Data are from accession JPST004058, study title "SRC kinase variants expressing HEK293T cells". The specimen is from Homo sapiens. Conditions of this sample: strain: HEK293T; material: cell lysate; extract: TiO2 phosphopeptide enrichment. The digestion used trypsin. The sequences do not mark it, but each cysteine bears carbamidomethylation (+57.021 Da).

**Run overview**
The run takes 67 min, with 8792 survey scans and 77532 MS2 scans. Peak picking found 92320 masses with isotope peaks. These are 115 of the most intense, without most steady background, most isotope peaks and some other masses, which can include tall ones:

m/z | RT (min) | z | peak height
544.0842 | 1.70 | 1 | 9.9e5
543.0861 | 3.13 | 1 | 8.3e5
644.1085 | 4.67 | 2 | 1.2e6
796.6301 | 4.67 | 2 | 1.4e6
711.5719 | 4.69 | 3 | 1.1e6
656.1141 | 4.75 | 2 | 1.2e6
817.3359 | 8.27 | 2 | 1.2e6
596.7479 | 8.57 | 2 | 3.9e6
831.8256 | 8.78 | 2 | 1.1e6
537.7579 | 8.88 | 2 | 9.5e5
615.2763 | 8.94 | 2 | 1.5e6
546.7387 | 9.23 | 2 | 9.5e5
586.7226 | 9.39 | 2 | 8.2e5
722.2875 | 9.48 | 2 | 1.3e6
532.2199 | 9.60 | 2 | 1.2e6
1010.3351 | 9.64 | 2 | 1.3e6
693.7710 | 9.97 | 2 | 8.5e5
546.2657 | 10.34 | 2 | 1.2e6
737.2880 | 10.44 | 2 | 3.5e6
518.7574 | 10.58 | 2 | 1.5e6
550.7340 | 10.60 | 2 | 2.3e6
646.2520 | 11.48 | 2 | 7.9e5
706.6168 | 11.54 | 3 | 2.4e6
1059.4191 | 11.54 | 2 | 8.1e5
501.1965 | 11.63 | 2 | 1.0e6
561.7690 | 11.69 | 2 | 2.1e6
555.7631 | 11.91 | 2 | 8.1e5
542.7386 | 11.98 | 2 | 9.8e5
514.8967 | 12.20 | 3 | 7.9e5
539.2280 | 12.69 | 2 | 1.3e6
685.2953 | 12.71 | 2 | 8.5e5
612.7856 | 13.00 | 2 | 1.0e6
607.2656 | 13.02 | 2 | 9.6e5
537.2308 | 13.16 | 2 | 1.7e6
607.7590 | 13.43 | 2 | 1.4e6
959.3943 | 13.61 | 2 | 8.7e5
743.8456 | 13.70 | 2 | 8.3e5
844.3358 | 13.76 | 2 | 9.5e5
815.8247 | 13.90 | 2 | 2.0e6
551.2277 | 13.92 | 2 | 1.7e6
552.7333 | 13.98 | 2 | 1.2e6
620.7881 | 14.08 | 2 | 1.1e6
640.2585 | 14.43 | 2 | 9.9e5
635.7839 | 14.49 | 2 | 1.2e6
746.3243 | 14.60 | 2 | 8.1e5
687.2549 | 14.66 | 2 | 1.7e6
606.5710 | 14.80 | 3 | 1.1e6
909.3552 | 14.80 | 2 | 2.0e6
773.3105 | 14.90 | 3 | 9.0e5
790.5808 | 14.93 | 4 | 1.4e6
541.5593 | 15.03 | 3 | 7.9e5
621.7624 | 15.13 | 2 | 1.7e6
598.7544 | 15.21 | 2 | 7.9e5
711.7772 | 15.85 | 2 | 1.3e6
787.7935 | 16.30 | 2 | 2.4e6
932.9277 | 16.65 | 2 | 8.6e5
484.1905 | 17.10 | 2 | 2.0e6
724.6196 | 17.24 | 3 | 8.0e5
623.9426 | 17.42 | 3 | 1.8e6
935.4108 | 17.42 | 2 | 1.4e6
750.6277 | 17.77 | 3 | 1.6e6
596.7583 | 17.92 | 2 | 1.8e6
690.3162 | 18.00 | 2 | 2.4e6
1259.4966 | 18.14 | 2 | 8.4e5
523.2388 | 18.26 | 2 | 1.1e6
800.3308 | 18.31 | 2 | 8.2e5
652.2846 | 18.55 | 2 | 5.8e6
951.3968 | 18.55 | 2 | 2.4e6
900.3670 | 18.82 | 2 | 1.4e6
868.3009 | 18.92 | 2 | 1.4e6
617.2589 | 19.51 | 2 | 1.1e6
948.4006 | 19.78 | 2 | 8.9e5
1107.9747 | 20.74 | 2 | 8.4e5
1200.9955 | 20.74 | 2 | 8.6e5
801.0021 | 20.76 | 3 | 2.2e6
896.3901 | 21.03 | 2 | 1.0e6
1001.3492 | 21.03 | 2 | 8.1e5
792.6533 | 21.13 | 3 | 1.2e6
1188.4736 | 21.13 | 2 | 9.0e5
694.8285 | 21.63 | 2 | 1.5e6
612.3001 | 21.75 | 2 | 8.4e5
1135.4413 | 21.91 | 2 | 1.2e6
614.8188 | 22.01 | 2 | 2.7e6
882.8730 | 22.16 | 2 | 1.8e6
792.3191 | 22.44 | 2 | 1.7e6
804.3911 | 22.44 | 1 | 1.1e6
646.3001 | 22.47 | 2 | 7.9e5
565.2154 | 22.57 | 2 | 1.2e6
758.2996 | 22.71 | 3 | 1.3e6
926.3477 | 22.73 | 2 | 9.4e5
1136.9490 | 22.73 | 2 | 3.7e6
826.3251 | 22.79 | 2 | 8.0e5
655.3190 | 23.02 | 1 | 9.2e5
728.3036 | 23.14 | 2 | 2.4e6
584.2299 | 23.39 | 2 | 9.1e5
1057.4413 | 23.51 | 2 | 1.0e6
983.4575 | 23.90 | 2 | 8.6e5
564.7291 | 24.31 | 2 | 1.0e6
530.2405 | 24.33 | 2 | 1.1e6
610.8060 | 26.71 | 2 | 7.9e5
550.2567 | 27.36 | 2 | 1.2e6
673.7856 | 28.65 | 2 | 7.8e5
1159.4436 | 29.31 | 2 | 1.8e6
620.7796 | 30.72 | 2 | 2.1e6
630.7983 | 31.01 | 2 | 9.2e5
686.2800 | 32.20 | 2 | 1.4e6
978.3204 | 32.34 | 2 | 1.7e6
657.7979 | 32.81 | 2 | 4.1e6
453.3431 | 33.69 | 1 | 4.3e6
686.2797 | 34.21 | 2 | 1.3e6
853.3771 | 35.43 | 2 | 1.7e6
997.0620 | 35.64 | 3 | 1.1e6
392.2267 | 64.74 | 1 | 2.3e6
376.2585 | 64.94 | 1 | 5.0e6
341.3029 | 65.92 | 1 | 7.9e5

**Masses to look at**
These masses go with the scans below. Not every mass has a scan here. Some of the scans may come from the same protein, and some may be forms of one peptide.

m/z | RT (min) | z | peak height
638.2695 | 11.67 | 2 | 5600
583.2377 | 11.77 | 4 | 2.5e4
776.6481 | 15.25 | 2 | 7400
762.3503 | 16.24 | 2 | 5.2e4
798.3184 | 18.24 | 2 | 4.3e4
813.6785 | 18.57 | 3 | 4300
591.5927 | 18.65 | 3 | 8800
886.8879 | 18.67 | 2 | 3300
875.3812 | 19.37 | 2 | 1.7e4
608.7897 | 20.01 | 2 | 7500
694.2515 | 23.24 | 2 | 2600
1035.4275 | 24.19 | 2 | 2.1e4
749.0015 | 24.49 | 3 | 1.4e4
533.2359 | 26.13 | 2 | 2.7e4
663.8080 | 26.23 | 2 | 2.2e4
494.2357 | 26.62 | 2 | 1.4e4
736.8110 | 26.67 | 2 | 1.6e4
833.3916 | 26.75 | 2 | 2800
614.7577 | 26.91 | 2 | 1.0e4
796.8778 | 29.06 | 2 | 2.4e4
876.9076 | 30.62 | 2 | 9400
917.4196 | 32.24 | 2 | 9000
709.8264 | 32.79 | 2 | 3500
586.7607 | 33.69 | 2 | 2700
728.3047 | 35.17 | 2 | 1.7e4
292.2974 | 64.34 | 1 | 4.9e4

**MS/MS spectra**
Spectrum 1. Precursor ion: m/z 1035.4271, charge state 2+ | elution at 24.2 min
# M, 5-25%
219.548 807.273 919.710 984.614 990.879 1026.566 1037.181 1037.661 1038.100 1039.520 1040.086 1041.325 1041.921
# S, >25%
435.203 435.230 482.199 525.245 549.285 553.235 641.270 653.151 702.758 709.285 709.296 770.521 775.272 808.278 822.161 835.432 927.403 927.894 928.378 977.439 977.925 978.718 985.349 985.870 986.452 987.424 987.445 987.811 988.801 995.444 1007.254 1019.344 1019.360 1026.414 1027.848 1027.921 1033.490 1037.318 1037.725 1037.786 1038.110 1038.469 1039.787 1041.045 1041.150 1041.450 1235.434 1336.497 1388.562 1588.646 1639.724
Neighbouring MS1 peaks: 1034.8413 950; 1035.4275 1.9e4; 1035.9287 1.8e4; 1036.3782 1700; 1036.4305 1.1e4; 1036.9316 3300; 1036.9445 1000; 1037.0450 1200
Proposed sequence: SEAGHAS[+79.9663]SPDSEVTSLCQK, probability 0.45; alternatively SEAGHASS[+79.9663]PDSEVTSLCQK, probability 0.40
The fragments leave the site open.
Protein: Zinc finger CCHC domain-containing protein 8 (ZCCHC8, Q6NZY4)
Fragment annotation, taking the likeliest candidate: y3+ (435.20); b5+ (482.20); a6+ (525.25); b6+ (553.24); b8-H3PO4+ (709.29); b8+ (807.27); y7+ (835.43); y17++ (927.40); precursor-H3PO4++ (986.45); b10+ (1019.34); precursor-H2O++ (1026.41); y9-H2O+ (1033.49); b12+ (1235.43); y14+ (1588.65)

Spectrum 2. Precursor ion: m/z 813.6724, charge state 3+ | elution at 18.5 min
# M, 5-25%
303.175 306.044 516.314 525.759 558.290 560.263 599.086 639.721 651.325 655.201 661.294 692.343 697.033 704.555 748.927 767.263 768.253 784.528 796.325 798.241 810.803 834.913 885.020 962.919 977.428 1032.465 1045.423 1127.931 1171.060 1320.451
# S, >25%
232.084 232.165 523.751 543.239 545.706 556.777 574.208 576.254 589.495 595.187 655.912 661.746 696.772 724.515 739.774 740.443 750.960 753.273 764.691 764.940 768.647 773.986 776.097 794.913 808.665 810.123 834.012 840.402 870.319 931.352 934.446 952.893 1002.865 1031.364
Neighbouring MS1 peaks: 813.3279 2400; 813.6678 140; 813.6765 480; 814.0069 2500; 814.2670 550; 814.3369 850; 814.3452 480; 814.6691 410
Proposed sequence: RKEY[+79.9663]MDACGEANNQNFQQR, probability 0.90
Protein: Zinc finger CCHC domain-containing protein 8 (ZCCHC8, Q6NZY4)
Fragment annotation: y2+ (303.18); y9++ (560.26); y5+ (692.34); b12++ (753.27); b15++ (931.35); y7+ (934.45); b10+ (1320.45)

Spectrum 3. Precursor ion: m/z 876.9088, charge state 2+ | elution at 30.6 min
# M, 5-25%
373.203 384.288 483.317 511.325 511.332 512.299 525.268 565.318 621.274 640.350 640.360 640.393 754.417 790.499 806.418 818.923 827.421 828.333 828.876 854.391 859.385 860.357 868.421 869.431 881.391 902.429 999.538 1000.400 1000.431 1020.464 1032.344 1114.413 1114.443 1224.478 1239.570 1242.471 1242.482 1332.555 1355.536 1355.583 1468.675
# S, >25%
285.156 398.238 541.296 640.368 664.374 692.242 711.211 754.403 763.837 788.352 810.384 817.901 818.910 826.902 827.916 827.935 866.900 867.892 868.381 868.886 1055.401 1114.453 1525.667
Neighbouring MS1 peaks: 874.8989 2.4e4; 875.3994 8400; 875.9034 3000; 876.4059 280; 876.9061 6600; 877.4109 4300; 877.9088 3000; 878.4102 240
Proposed sequence: VQGLLENGDSVTS[+79.9663]PEK, probability 0.70; alternatively VQGLLENGDS[+79.9663]VTSPEK, probability 0.15; alternatively VQGLLENGDSVT[+79.9663]SPEK, probability 0.05
The fragments leave the site open.
Protein: Lysine-specific demethylase 5C (KDM5C, P41229)
Fragment annotation, taking the likeliest candidate: b3+ (285.16); y3+ (373.20); b4+ (398.24); b5+ (511.33); b6+ (640.37); b7+ (754.40); precursor-H3PO4++ (827.92); precursor-H2O++ (867.89); precursor-NH3++ (868.38); y11-H2O+ (1224.48); y11+ (1242.48); y12+ (1355.58); y13+ (1468.68); y14+ (1525.67)

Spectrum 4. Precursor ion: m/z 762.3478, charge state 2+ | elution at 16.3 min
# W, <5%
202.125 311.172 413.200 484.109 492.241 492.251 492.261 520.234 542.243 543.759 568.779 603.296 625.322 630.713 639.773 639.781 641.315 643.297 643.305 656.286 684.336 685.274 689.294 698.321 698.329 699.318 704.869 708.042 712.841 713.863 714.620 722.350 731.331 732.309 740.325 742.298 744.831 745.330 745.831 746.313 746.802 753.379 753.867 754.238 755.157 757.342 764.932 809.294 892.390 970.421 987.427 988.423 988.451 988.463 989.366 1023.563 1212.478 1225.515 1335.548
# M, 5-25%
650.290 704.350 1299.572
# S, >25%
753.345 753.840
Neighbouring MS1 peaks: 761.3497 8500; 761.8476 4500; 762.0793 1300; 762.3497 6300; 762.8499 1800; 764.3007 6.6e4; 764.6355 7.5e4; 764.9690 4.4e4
Proposed sequence: QPPDVTENPY[+79.9663]RK, probability 0.99
Protein: CWF19-like protein 1 (CWF19L1, Q69YN2)
Fragment annotation: b5-NH3+ (520.23); int PDVTE (542.24); y8++ (543.76); y4+ (643.30); int PDVTEN (656.29); b11++ (689.29); y11++ (698.32); y5-NH3+ (740.33); precursor-H2O++ (753.35); precursor-NH3++ (753.84); y5+ (757.34); y7-NH3+ (970.42); y7+ (987.43)

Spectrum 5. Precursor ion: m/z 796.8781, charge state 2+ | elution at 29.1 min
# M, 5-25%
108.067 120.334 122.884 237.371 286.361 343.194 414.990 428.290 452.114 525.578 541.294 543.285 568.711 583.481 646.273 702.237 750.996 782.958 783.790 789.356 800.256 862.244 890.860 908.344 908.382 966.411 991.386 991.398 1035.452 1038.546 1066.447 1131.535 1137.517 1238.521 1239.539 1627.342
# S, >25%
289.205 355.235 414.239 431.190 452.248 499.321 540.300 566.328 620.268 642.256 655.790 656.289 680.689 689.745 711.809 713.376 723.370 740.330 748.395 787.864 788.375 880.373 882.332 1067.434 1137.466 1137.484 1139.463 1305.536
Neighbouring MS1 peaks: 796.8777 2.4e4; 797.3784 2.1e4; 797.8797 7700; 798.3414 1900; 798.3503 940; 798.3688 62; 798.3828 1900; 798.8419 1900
Proposed sequence: IGLATAGEPY[+79.9663]HDIR, probability 0.90
Protein: Ubiquitin carboxyl-terminal hydrolase BAP1 (BAP1, Q92560)
Fragment annotation: int GLAT (343.19); b4+ (355.24); b7-H2O+ (566.33); y11-H2O++ (646.27); b8+ (713.38); y13++ (740.33); precursor-H2O++ (787.86); precursor-NH3++ (788.38); y6+ (880.37); y7-H2O+ (991.40); b10-H2O+ (1035.45); y8+ (1066.45); y9+ (1137.47); y10+ (1238.52); b12+ (1305.54)

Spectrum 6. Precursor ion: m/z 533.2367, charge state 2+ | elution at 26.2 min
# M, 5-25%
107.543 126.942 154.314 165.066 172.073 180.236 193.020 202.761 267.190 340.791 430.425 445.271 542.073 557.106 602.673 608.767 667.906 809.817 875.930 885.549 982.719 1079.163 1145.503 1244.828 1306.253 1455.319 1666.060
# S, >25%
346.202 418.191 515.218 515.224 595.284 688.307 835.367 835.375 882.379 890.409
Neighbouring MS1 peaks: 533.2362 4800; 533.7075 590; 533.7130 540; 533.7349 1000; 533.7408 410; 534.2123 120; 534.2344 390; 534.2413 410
Proposed sequence: ETFY[+79.9663]VGAAK, probability 0.99
Protein: Fas apoptotic inhibitory molecule 1 (FAIM, Q9NVQ4)
Fragment annotation: y7++ (418.19); y5+ (445.27); y6+ (688.31); y7+ (835.38)

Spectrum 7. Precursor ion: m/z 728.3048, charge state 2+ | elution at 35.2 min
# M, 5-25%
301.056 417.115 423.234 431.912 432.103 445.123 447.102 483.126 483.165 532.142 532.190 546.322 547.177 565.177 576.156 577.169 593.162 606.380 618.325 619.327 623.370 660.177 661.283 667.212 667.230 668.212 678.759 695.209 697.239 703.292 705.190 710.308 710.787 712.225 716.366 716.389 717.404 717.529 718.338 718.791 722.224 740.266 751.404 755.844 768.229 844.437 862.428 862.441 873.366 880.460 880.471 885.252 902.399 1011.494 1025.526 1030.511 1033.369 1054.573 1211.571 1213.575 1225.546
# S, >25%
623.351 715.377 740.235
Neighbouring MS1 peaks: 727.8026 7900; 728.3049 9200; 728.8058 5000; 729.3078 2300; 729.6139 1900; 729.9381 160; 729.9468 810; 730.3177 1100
Proposed sequence: Y[+79.9663]SNMEQSLFTR, probability 0.80; alternatively YS[+79.9663]NMEQSLFTR, probability 0.20
The fragments leave the site open.
Protein: RNA helicase aquarius (AQR, O60306)
Fragment annotation, taking the likeliest candidate: a3+ (417.12); y3+ (423.23); b4+ (576.16); y5+ (623.35); b5+ (705.19); y6+ (751.40); y7-H2O+ (862.44); y7+ (880.46); y8+ (1011.49); b8+ (1033.37)

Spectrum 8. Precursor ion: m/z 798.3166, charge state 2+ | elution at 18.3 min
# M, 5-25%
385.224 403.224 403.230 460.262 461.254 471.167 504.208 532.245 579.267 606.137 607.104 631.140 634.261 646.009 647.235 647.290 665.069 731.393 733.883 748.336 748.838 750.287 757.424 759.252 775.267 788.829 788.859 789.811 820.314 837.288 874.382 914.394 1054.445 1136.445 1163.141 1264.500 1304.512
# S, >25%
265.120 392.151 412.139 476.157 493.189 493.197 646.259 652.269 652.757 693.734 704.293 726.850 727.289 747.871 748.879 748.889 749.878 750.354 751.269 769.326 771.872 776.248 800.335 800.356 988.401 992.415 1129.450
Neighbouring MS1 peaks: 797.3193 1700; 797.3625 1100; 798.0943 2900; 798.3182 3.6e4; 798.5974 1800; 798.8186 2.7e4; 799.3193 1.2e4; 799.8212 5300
Proposed sequence: EYAEDDNIY[+79.9663]QQK, probability 0.99
Protein: Ubiquitin thioesterase OTUB1 (OTUB1, Q96FW1)
Fragment annotation: a2+ (265.12); y3+ (403.23); int NIY[+79.9663] (471.17); b4+ (493.19); y4+ (646.26); y10++ (652.27); precursor-NH3++ (789.81); b7+ (837.29); y7+ (988.40)

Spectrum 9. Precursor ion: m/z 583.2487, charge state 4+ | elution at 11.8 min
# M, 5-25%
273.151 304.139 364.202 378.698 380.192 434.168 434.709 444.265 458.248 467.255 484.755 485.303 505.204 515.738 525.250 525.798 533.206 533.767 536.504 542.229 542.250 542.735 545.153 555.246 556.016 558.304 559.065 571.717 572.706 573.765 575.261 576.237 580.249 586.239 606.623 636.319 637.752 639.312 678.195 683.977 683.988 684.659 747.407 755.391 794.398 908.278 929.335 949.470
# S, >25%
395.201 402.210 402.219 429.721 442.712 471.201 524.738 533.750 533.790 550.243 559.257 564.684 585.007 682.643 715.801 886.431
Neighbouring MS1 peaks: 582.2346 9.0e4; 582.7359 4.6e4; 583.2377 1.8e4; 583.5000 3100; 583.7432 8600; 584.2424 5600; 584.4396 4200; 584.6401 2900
Proposed sequence: QQPMIY[+79.9663]ICGECHTENEIK, probability 0.60; alternatively other, probability 0.40
Protein: DNA-directed RNA polymerases I, II, and III subunit RPABC4 (POLR2K, P53803), if the peptide is right
Fragment annotation: y8++ (515.74); y9++ (580.25)

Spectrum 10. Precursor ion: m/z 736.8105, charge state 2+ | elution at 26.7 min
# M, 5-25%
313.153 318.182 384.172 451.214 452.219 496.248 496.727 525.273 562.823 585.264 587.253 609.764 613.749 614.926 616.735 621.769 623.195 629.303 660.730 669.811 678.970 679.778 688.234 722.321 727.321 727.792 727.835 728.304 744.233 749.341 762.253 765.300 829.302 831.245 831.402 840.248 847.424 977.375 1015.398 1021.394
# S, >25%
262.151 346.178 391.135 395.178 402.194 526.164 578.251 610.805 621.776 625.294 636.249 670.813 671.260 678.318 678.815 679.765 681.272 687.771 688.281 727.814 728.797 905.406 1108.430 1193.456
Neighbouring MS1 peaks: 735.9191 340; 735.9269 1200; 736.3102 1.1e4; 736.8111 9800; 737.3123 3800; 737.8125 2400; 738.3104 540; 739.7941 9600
Proposed sequence: LSYSTS[+79.9663]QEFSSR with an M+1 precursor, probability 0.75; alternatively LSYST[+79.9663]SQEFSSR with an M+1 precursor, probability 0.15
The fragments leave the site open.
Protein: Protein FAM171A1 (FAM171A1, Q5VUB5)
Fragment annotation, taking the likeliest candidate: y2+ (262.15); b3-H2O+ (346.18); b4+ (451.21); y4+ (496.25); y10-H3PO4++ (587.25); y5+ (625.29); y10++ (636.25); y11-NH3++ (671.26); y11++ (679.77); precursor-NH3++ (727.79); b7-H3PO4+ (749.34); b7-H2O+ (829.30); y8+ (1021.39); y9+ (1108.43)

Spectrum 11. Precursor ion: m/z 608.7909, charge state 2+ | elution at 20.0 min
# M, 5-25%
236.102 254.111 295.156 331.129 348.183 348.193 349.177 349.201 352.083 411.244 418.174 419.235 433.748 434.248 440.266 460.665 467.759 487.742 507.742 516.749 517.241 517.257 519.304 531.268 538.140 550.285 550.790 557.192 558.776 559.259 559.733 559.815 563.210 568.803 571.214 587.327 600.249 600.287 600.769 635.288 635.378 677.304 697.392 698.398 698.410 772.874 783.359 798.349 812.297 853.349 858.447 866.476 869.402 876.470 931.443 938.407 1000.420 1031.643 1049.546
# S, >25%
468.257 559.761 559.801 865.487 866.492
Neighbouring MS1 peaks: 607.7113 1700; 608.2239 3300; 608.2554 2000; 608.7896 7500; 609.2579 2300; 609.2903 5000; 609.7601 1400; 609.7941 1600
Proposed sequence: SPS[+79.9663]PAHIVSNK, probability 0.95; alternatively S[+79.9663]PSPAHIVSNK, probability 0.05
The fragments leave the site open.
Protein: Transcription factor 7-like 2 (TCF7L2, Q9NQB0)
Fragment annotation, taking the likeliest candidate: b3-H3PO4+ (254.11); y3+ (348.18); y6++ (349.20); b3+ (352.08); int PAHI (419.24); y9-H3PO4++ (467.76); y9-H2O++ (507.74); y9++ (516.75); b6-H3PO4+ (559.26); precursor-H3PO4++ (559.80); precursor-NH3++ (600.29); y6+ (697.39); b9-H3PO4+ (858.45); y8+ (865.49); b8+ (869.40); b9-H2O+ (938.41)

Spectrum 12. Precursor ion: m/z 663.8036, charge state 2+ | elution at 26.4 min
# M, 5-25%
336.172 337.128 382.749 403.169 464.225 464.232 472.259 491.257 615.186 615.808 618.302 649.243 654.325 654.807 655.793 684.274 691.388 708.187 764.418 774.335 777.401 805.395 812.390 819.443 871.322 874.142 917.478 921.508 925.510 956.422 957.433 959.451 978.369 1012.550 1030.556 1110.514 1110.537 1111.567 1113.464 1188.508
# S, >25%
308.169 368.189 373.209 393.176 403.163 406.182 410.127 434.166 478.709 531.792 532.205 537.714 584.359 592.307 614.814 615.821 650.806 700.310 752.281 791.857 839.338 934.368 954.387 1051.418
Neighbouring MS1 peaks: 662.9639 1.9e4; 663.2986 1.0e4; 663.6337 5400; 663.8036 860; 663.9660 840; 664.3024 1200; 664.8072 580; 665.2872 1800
Proposed sequence: SEWELKT[+79.9663]PEK, probability 0.90
Protein: CASP8-associated protein 2 (CASP8AP2, Q9UKL3)
Fragment annotation: y3+ (373.21); b3+ (403.16); b4+ (532.21); precursor-H3PO4++ (614.81); precursor-H2O++ (654.81); y6-H2O+ (777.40); b7+ (954.39); y8-H3PO4+ (1012.55); y8+ (1110.51)

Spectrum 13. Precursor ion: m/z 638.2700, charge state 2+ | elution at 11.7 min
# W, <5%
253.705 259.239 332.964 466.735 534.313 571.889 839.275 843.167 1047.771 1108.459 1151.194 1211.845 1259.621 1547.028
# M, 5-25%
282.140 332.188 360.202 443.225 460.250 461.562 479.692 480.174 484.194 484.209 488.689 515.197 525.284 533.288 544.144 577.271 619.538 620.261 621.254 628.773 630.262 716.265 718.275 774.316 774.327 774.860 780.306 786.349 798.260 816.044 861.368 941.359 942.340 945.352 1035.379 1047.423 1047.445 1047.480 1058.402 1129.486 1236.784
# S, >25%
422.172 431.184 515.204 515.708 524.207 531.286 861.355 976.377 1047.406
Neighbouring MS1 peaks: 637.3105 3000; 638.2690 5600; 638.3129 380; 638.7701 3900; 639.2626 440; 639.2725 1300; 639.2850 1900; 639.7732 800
Proposed sequence: EVADSY[+79.9663]AQNAK, probability 0.99
Protein: STING ER exit protein (STEEP1, Q9H5V9)
Fragment annotation: b3-H2O+ (282.14); y3+ (332.19); y7-H2O++ (422.17); y7++ (431.18); y4-NH3+ (443.23); y4+ (460.25); y8-H2O++ (479.69); y8-NH3++ (480.17); b5-H2O+ (484.21); y8++ (488.69); y9-H2O++ (515.20); y9-H2O++ isotope (515.71); y9++ (524.21); y5+ (531.29); y6+ (774.32); b7-H2O+ (798.26); y7+ (861.36); y8+ (976.38); y9+ (1047.41); b9+ (1058.40)

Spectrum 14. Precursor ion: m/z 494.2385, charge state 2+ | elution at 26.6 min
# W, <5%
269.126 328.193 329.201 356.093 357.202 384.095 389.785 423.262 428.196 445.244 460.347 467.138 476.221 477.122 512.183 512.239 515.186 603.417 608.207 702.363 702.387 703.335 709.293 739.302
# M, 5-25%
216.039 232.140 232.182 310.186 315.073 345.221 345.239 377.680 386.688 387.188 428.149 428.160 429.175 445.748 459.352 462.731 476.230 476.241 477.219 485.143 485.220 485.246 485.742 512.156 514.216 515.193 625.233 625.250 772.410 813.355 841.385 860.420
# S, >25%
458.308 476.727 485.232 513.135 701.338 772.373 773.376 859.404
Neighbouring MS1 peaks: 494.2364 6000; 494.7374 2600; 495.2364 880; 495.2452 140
Proposed sequence: QSAY[+79.9663]LLGR, probability 0.99
Protein: Smad nuclear-interacting protein 1 (SNIP1, Q8TAD8)
Fragment annotation: y2+ (232.14); b3-H2O+ (269.13); int AY[+79.9663] (315.07); y3-NH3+ (328.19); y3+ (345.22); y6++ (386.69); int AY[+79.9663]L (428.16); precursor-H3PO4++ (445.24); y4+ (458.31); precursor-H2O++ (485.23); b4-H2O+ (512.16); b4-NH3+ (513.14); int SAY[+79.9663]L (515.19); b5-H2O+ (625.23); y5+ (701.34); b6-NH3+ (739.30); y6+ (772.37); b7+ (813.36); y7-H2O+ (841.39); y7+ (859.40)

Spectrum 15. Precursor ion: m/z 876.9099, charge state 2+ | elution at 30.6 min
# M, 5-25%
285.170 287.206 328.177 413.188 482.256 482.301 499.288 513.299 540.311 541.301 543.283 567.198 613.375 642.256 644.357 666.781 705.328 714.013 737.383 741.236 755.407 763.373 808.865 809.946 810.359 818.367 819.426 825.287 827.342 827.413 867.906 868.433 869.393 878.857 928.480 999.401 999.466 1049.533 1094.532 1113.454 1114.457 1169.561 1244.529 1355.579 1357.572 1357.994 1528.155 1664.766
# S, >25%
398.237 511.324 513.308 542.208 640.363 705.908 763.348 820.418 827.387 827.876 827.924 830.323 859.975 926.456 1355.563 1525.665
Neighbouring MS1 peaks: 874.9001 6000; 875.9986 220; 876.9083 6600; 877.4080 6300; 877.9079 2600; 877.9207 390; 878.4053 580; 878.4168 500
Proposed sequence: VQGLLENGDSVTS[+79.9663]PEK, probability 0.85; alternatively VQGLLENGDSVT[+79.9663]SPEK, probability 0.10
The fragments leave the site open.
Protein: Lysine-specific demethylase 5C (KDM5C, P41229)
Fragment annotation, taking the likeliest candidate: b4+ (398.24); b5+ (511.32); y5-H3PO4+ (543.28); b6+ (640.36); b7-NH3+ (737.38); y14++ (763.35); y15-H2O++ (818.37); y7+ (827.34); y15++ (827.39); precursor-H3PO4++ (827.92); precursor-H2O++ (867.91); b9+ (926.46); y9+ (999.40); b11-H2O+ (1094.53); y10+ (1113.45); y10+ isotope (1114.46); y12+ (1355.58); y14+ (1525.67)

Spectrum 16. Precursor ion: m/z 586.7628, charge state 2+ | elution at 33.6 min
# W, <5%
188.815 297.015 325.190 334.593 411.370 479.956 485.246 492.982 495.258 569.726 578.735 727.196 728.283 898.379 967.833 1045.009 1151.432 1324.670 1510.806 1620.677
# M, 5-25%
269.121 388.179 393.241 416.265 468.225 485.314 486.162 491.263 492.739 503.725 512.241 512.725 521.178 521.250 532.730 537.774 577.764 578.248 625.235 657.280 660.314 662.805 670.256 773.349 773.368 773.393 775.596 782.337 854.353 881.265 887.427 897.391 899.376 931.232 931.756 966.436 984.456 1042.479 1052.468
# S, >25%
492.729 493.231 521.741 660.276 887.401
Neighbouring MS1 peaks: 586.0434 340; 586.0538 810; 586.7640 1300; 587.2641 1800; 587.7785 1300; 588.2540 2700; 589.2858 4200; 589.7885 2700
Proposed sequence: MGPNIY[+79.9663]ELR, probability 0.99
Protein: Protein NipSnap homolog 1 (NIPSNAP1, Q9BPW8)
Fragment annotation: int PNI (325.19); int IY[+79.9663]E (486.16); y7++ (492.73); y8-H2O++ (512.24); y8-NH3++ (512.73); y8++ (521.25); precursor-H3PO4++ (537.77); precursor-H2O++ (577.76); precursor-NH3++ (578.25); y4+ (660.28); y5+ (773.37); y6+ (887.40); y7-H2O+ (966.44); y7+ (984.46)

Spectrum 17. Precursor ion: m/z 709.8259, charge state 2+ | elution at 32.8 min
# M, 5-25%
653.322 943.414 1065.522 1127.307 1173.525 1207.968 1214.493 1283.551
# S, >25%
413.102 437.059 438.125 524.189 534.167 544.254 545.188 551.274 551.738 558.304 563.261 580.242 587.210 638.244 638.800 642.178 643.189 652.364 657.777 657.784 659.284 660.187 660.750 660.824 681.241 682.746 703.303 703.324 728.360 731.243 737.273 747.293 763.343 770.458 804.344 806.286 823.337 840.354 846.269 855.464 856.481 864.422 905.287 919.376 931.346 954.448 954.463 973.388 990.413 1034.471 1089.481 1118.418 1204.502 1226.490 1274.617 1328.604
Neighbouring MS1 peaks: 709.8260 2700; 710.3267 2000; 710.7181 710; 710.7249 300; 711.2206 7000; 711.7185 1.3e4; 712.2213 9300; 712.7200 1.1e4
Proposed sequence: TLDVDATY[+79.9663]EIAK, probability 0.99
Protein: DNA ligase 1 (LIG1, P18858)
Fragment annotation: b5+ (544.25); precursor-H3PO4++ (660.82); y5+ (703.30); y6+ (804.34); y8-NH3+ (973.39); y8+ (990.41); y9+ (1089.48); y10+ (1204.50)

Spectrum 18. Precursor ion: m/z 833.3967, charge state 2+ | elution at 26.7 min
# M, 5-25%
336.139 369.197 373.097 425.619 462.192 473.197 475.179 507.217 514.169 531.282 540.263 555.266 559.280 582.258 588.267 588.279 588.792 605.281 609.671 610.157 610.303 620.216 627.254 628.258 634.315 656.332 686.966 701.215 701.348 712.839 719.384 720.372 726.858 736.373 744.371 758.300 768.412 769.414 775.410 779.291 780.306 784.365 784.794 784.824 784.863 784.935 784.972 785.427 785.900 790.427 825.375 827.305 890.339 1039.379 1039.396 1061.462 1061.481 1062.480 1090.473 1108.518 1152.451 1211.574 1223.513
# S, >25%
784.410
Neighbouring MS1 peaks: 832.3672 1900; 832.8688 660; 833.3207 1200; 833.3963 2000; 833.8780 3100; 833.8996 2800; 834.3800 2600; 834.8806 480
Proposed sequence: IEDVTPIPS[+79.9663]DSTRR, probability 0.40; alternatively IEDVTPIPSDS[+79.9663]TRR, probability 0.35; alternatively IEDVTPIPSDST[+79.9663]RR, probability 0.15
The fragments leave the site open.
Protein: Small ribosomal subunit protein uS11 (RPS14, P62263)
Fragment annotation, taking the likeliest candidate: b5-H2O+ (540.26); y10++ (605.28); y5+ (634.32); b7+ (768.41); precursor-H3PO4++ (784.41); y9+ (1108.52)

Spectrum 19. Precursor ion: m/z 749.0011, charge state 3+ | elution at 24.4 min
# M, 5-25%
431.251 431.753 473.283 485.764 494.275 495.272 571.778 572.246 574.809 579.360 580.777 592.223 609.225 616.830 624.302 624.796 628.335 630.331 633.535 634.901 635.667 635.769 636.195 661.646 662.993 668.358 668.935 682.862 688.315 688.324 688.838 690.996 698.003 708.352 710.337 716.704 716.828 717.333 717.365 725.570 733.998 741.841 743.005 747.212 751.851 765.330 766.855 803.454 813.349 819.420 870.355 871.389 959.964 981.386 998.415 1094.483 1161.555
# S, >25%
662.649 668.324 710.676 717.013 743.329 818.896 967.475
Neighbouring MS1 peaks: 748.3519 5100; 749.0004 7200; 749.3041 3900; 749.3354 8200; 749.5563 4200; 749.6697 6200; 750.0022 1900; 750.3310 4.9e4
Proposed sequence: GSS[+79.9663]PSIRPIQGSQGSSS[+79.9663]PVEK, probability 0.65; alternatively GSS[+79.9663]PSIRPIQGSQGSS[+79.9663]SPVEK, probability 0.10; alternatively GS[+79.9663]SPSIRPIQGSQGSSS[+79.9663]PVEK, probability 0.10
The fragments leave the site open.
Protein: Ubiquitin carboxyl-terminal hydrolase BAP1 (BAP1, Q92560)
Fragment annotation, taking the likeliest candidate: b11-H2O++ (571.78); b11++ (580.78); b6+ (609.23); b12++ (624.30); y6-H3PO4+ (628.34); y12++ (635.77); b13++ (688.32); b14++ (716.83); b14++ isotope (717.33); precursor-H2O+++ (743.01); precursor-NH3+++ (743.33); b7+ (765.33); y7+ (813.35); y15++ (818.90); y8+ (870.36); y18++ (967.48); y9-NH3+ (981.39); y9+ (998.42); y20++ (1094.48)

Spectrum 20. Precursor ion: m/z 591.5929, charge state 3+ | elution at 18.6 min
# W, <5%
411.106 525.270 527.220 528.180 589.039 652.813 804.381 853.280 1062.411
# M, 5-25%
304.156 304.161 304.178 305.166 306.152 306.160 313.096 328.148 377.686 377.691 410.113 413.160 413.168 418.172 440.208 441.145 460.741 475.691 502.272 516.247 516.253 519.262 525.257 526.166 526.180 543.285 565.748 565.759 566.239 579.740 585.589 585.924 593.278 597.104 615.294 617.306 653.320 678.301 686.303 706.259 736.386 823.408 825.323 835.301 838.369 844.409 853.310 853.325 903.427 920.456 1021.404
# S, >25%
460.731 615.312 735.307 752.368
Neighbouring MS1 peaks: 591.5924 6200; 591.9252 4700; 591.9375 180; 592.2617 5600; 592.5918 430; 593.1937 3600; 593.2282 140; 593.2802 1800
Proposed sequence: PY[+79.9663]GAGPTEPAHPVDER, probability 0.99
Protein: Fidgetin-like protein 1 (FIGNL1, Q6PIW4)
Fragment annotation: y2+ (304.16); a2+ (313.10); int PTE (328.15); y8++ (460.73); y9-H2O++ (516.25); y9++ (525.26); b5+ (526.17); b11++ (579.74); precursor-H2O+++ (585.59); precursor-NH3+++ (585.92); y11-H2O++ (615.29); y5+ (615.31); int PAHPVD (617.31); y12++ (652.81); y12++ isotope (653.32); b7-H2O+ (706.26); b14++ (735.31); y6+ (752.37); y7+ (823.41); b8-H2O+ (835.30); y15++ (838.37); b8+ (853.31); y8-NH3+ (903.43); y8+ (920.46); b10+ (1021.40)

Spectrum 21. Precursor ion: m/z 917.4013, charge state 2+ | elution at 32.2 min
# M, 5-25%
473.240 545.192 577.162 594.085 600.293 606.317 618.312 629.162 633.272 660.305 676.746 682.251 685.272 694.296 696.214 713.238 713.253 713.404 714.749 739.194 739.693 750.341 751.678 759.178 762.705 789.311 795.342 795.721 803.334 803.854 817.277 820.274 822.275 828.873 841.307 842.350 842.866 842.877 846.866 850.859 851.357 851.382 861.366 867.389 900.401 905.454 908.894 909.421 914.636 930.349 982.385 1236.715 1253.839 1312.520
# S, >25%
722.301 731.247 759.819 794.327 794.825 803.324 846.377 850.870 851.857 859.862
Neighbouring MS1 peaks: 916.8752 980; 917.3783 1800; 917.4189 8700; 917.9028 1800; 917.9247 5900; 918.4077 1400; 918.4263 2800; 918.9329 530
Proposed sequence: NSQPHS[+79.9663]PTSSLTSGGSLP, probability 0.40; alternatively NS[+79.9663]QPHSPTSSLTSGGSLP, probability 0.15; alternatively other, probability 0.45
The fragments leave the site open.
Protein: Angiomotin (AMOT, Q4VCS5), if the peptide is right
Fragment annotation, taking the likeliest candidate: y7-H2O+ (600.29); y7+ (618.31); b6-H3PO4+ (633.27); b6-H2O+ (713.24); b14-H2O++ (722.30); b6+ (731.25); b15++ (759.82); b16-H2O++ (794.33); b16-NH3++ (794.83); b16++ (803.33); b17-H2O++ (850.87); b17-NH3++ (851.36); y17-H2O++ (851.38); y17-NH3++ (851.86); b17++ (859.86); y10+ (905.45); precursor-NH3++ (908.89)

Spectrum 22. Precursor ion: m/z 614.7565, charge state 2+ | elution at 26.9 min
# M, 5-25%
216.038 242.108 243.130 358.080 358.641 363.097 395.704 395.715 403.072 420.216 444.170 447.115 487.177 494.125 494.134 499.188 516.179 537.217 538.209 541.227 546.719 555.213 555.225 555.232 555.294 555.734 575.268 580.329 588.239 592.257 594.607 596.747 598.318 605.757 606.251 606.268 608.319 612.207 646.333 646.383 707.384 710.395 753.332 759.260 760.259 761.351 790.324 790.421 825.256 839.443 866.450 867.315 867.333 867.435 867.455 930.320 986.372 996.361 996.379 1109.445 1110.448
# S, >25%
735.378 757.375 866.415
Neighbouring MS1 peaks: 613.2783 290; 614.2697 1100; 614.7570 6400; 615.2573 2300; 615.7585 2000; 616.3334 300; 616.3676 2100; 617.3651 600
Proposed sequence: LENLHGAMY[+79.9663]T, probability 0.99
Protein: E3 ubiquitin-protein ligase RNF181 (RNF181, Q9P0P0)
Fragment annotation: b2+ (243.13); y2+ (363.10); y3+ (494.13); b9-NH3++ (546.72); b9++ (555.23); precursor-H2O++ (605.76); precursor-NH3++ (606.25); b6-H2O+ (646.33); a7+ (707.38); b7+ (735.38); y6+ (759.26); b8+ (866.42); y8+ (986.37); b9+ (1109.45); b9+ isotope (1110.45)

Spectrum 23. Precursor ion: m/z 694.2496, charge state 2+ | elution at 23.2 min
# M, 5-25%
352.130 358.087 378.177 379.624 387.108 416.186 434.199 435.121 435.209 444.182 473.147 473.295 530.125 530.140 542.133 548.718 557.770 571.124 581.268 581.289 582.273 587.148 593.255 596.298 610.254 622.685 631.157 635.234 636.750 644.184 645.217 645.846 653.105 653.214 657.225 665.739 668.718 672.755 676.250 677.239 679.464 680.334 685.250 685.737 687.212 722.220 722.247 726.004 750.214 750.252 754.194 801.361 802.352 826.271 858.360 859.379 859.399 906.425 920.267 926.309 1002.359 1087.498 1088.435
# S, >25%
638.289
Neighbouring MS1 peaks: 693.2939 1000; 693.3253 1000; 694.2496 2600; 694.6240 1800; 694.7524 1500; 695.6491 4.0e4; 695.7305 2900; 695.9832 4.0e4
Proposed sequence: GY[+79.9663]NDGYGFGSDR, probability 0.99
Protein: Heterogeneous nuclear ribonucleoprotein H (HNRNPH1, P31943) (or a close relative)
Fragment annotation: a3+ (387.11); y4-H2O+ (416.19); y4+ (434.20); b4+ (530.13); y5+ (581.27); b5+ (587.15); y6+ (638.29); y11-NH3++ (657.23); y11++ (665.74); precursor-H2O++ (685.25); precursor-NH3++ (685.74); a6+ (722.22); b6+ (750.21)

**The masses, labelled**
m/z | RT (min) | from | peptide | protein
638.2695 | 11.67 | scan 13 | EVADSY[+79.9663]AQNAK | STEEP1
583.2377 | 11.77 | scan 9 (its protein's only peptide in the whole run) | QQPMIY[+79.9663]ICGECHTENEIK (uncertain) | POLR2K, if the peptide is right (rests on one peptide)
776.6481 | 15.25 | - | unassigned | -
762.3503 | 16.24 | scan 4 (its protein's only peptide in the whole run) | QPPDVTENPY[+79.9663]RK | CWF19L1 (rests on one peptide)
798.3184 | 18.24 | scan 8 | EYAEDDNIY[+79.9663]QQK | OTUB1
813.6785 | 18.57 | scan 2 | RKEY[+79.9663]MDACGEANNQNFQQR | ZCCHC8
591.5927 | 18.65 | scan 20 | PY[+79.9663]GAGPTEPAHPVDER | FIGNL1
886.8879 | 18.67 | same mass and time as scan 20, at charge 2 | PY[+79.9663]GAGPTEPAHPVDER | FIGNL1
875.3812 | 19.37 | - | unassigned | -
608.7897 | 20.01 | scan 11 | SPS[+79.9663]PAHIVSNK (site uncertain) | TCF7L2
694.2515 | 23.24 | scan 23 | GY[+79.9663]NDGYGFGSDR | HNRNPH1 (or a close relative)
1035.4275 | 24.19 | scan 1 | SEAGHAS[+79.9663]SPDSEVTSLCQK (site uncertain) | ZCCHC8
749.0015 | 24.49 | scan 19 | GSS[+79.9663]PSIRPIQGSQGSSS[+79.9663]PVEK (site uncertain) | BAP1
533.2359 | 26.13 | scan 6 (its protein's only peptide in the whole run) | ETFY[+79.9663]VGAAK | FAIM (rests on one peptide)
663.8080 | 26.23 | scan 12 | SEWELKT[+79.9663]PEK | CASP8AP2
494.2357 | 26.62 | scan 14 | QSAY[+79.9663]LLGR | SNIP1
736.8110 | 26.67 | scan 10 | LSYSTS[+79.9663]QEFSSR with an M+1 precursor (site uncertain) | FAM171A1
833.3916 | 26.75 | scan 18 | IEDVTPIPS[+79.9663]DSTRR (site uncertain) | RPS14
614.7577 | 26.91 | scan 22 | LENLHGAMY[+79.9663]T | RNF181
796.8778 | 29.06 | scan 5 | IGLATAGEPY[+79.9663]HDIR | BAP1
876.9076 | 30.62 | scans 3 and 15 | VQGLLENGDSVTS[+79.9663]PEK (site uncertain) | KDM5C
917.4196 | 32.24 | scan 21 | NSQPHS[+79.9663]PTSSLTSGGSLP (only a guess) | AMOT, if the peptide is right
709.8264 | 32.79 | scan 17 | TLDVDATY[+79.9663]EIAK | LIG1
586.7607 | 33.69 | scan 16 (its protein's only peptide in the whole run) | MGPNIY[+79.9663]ELR | NIPSNAP1 (rests on one peptide)
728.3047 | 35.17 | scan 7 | Y[+79.9663]SNMEQSLFTR (site uncertain) | AQR
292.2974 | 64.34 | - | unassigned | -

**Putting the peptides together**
- Scans 1 and 2: 2 peptides of Zinc finger CCHC domain-containing protein 8 (ZCCHC8, Q6NZY4). These scans cover residues 255-273 and 591-609 of its 707 residues.
- Scans 5 and 19: 2 peptides of Ubiquitin carboxyl-terminal hydrolase BAP1 (BAP1, Q92560). These scans cover residues 214-227 and 581-601 of its 729 residues.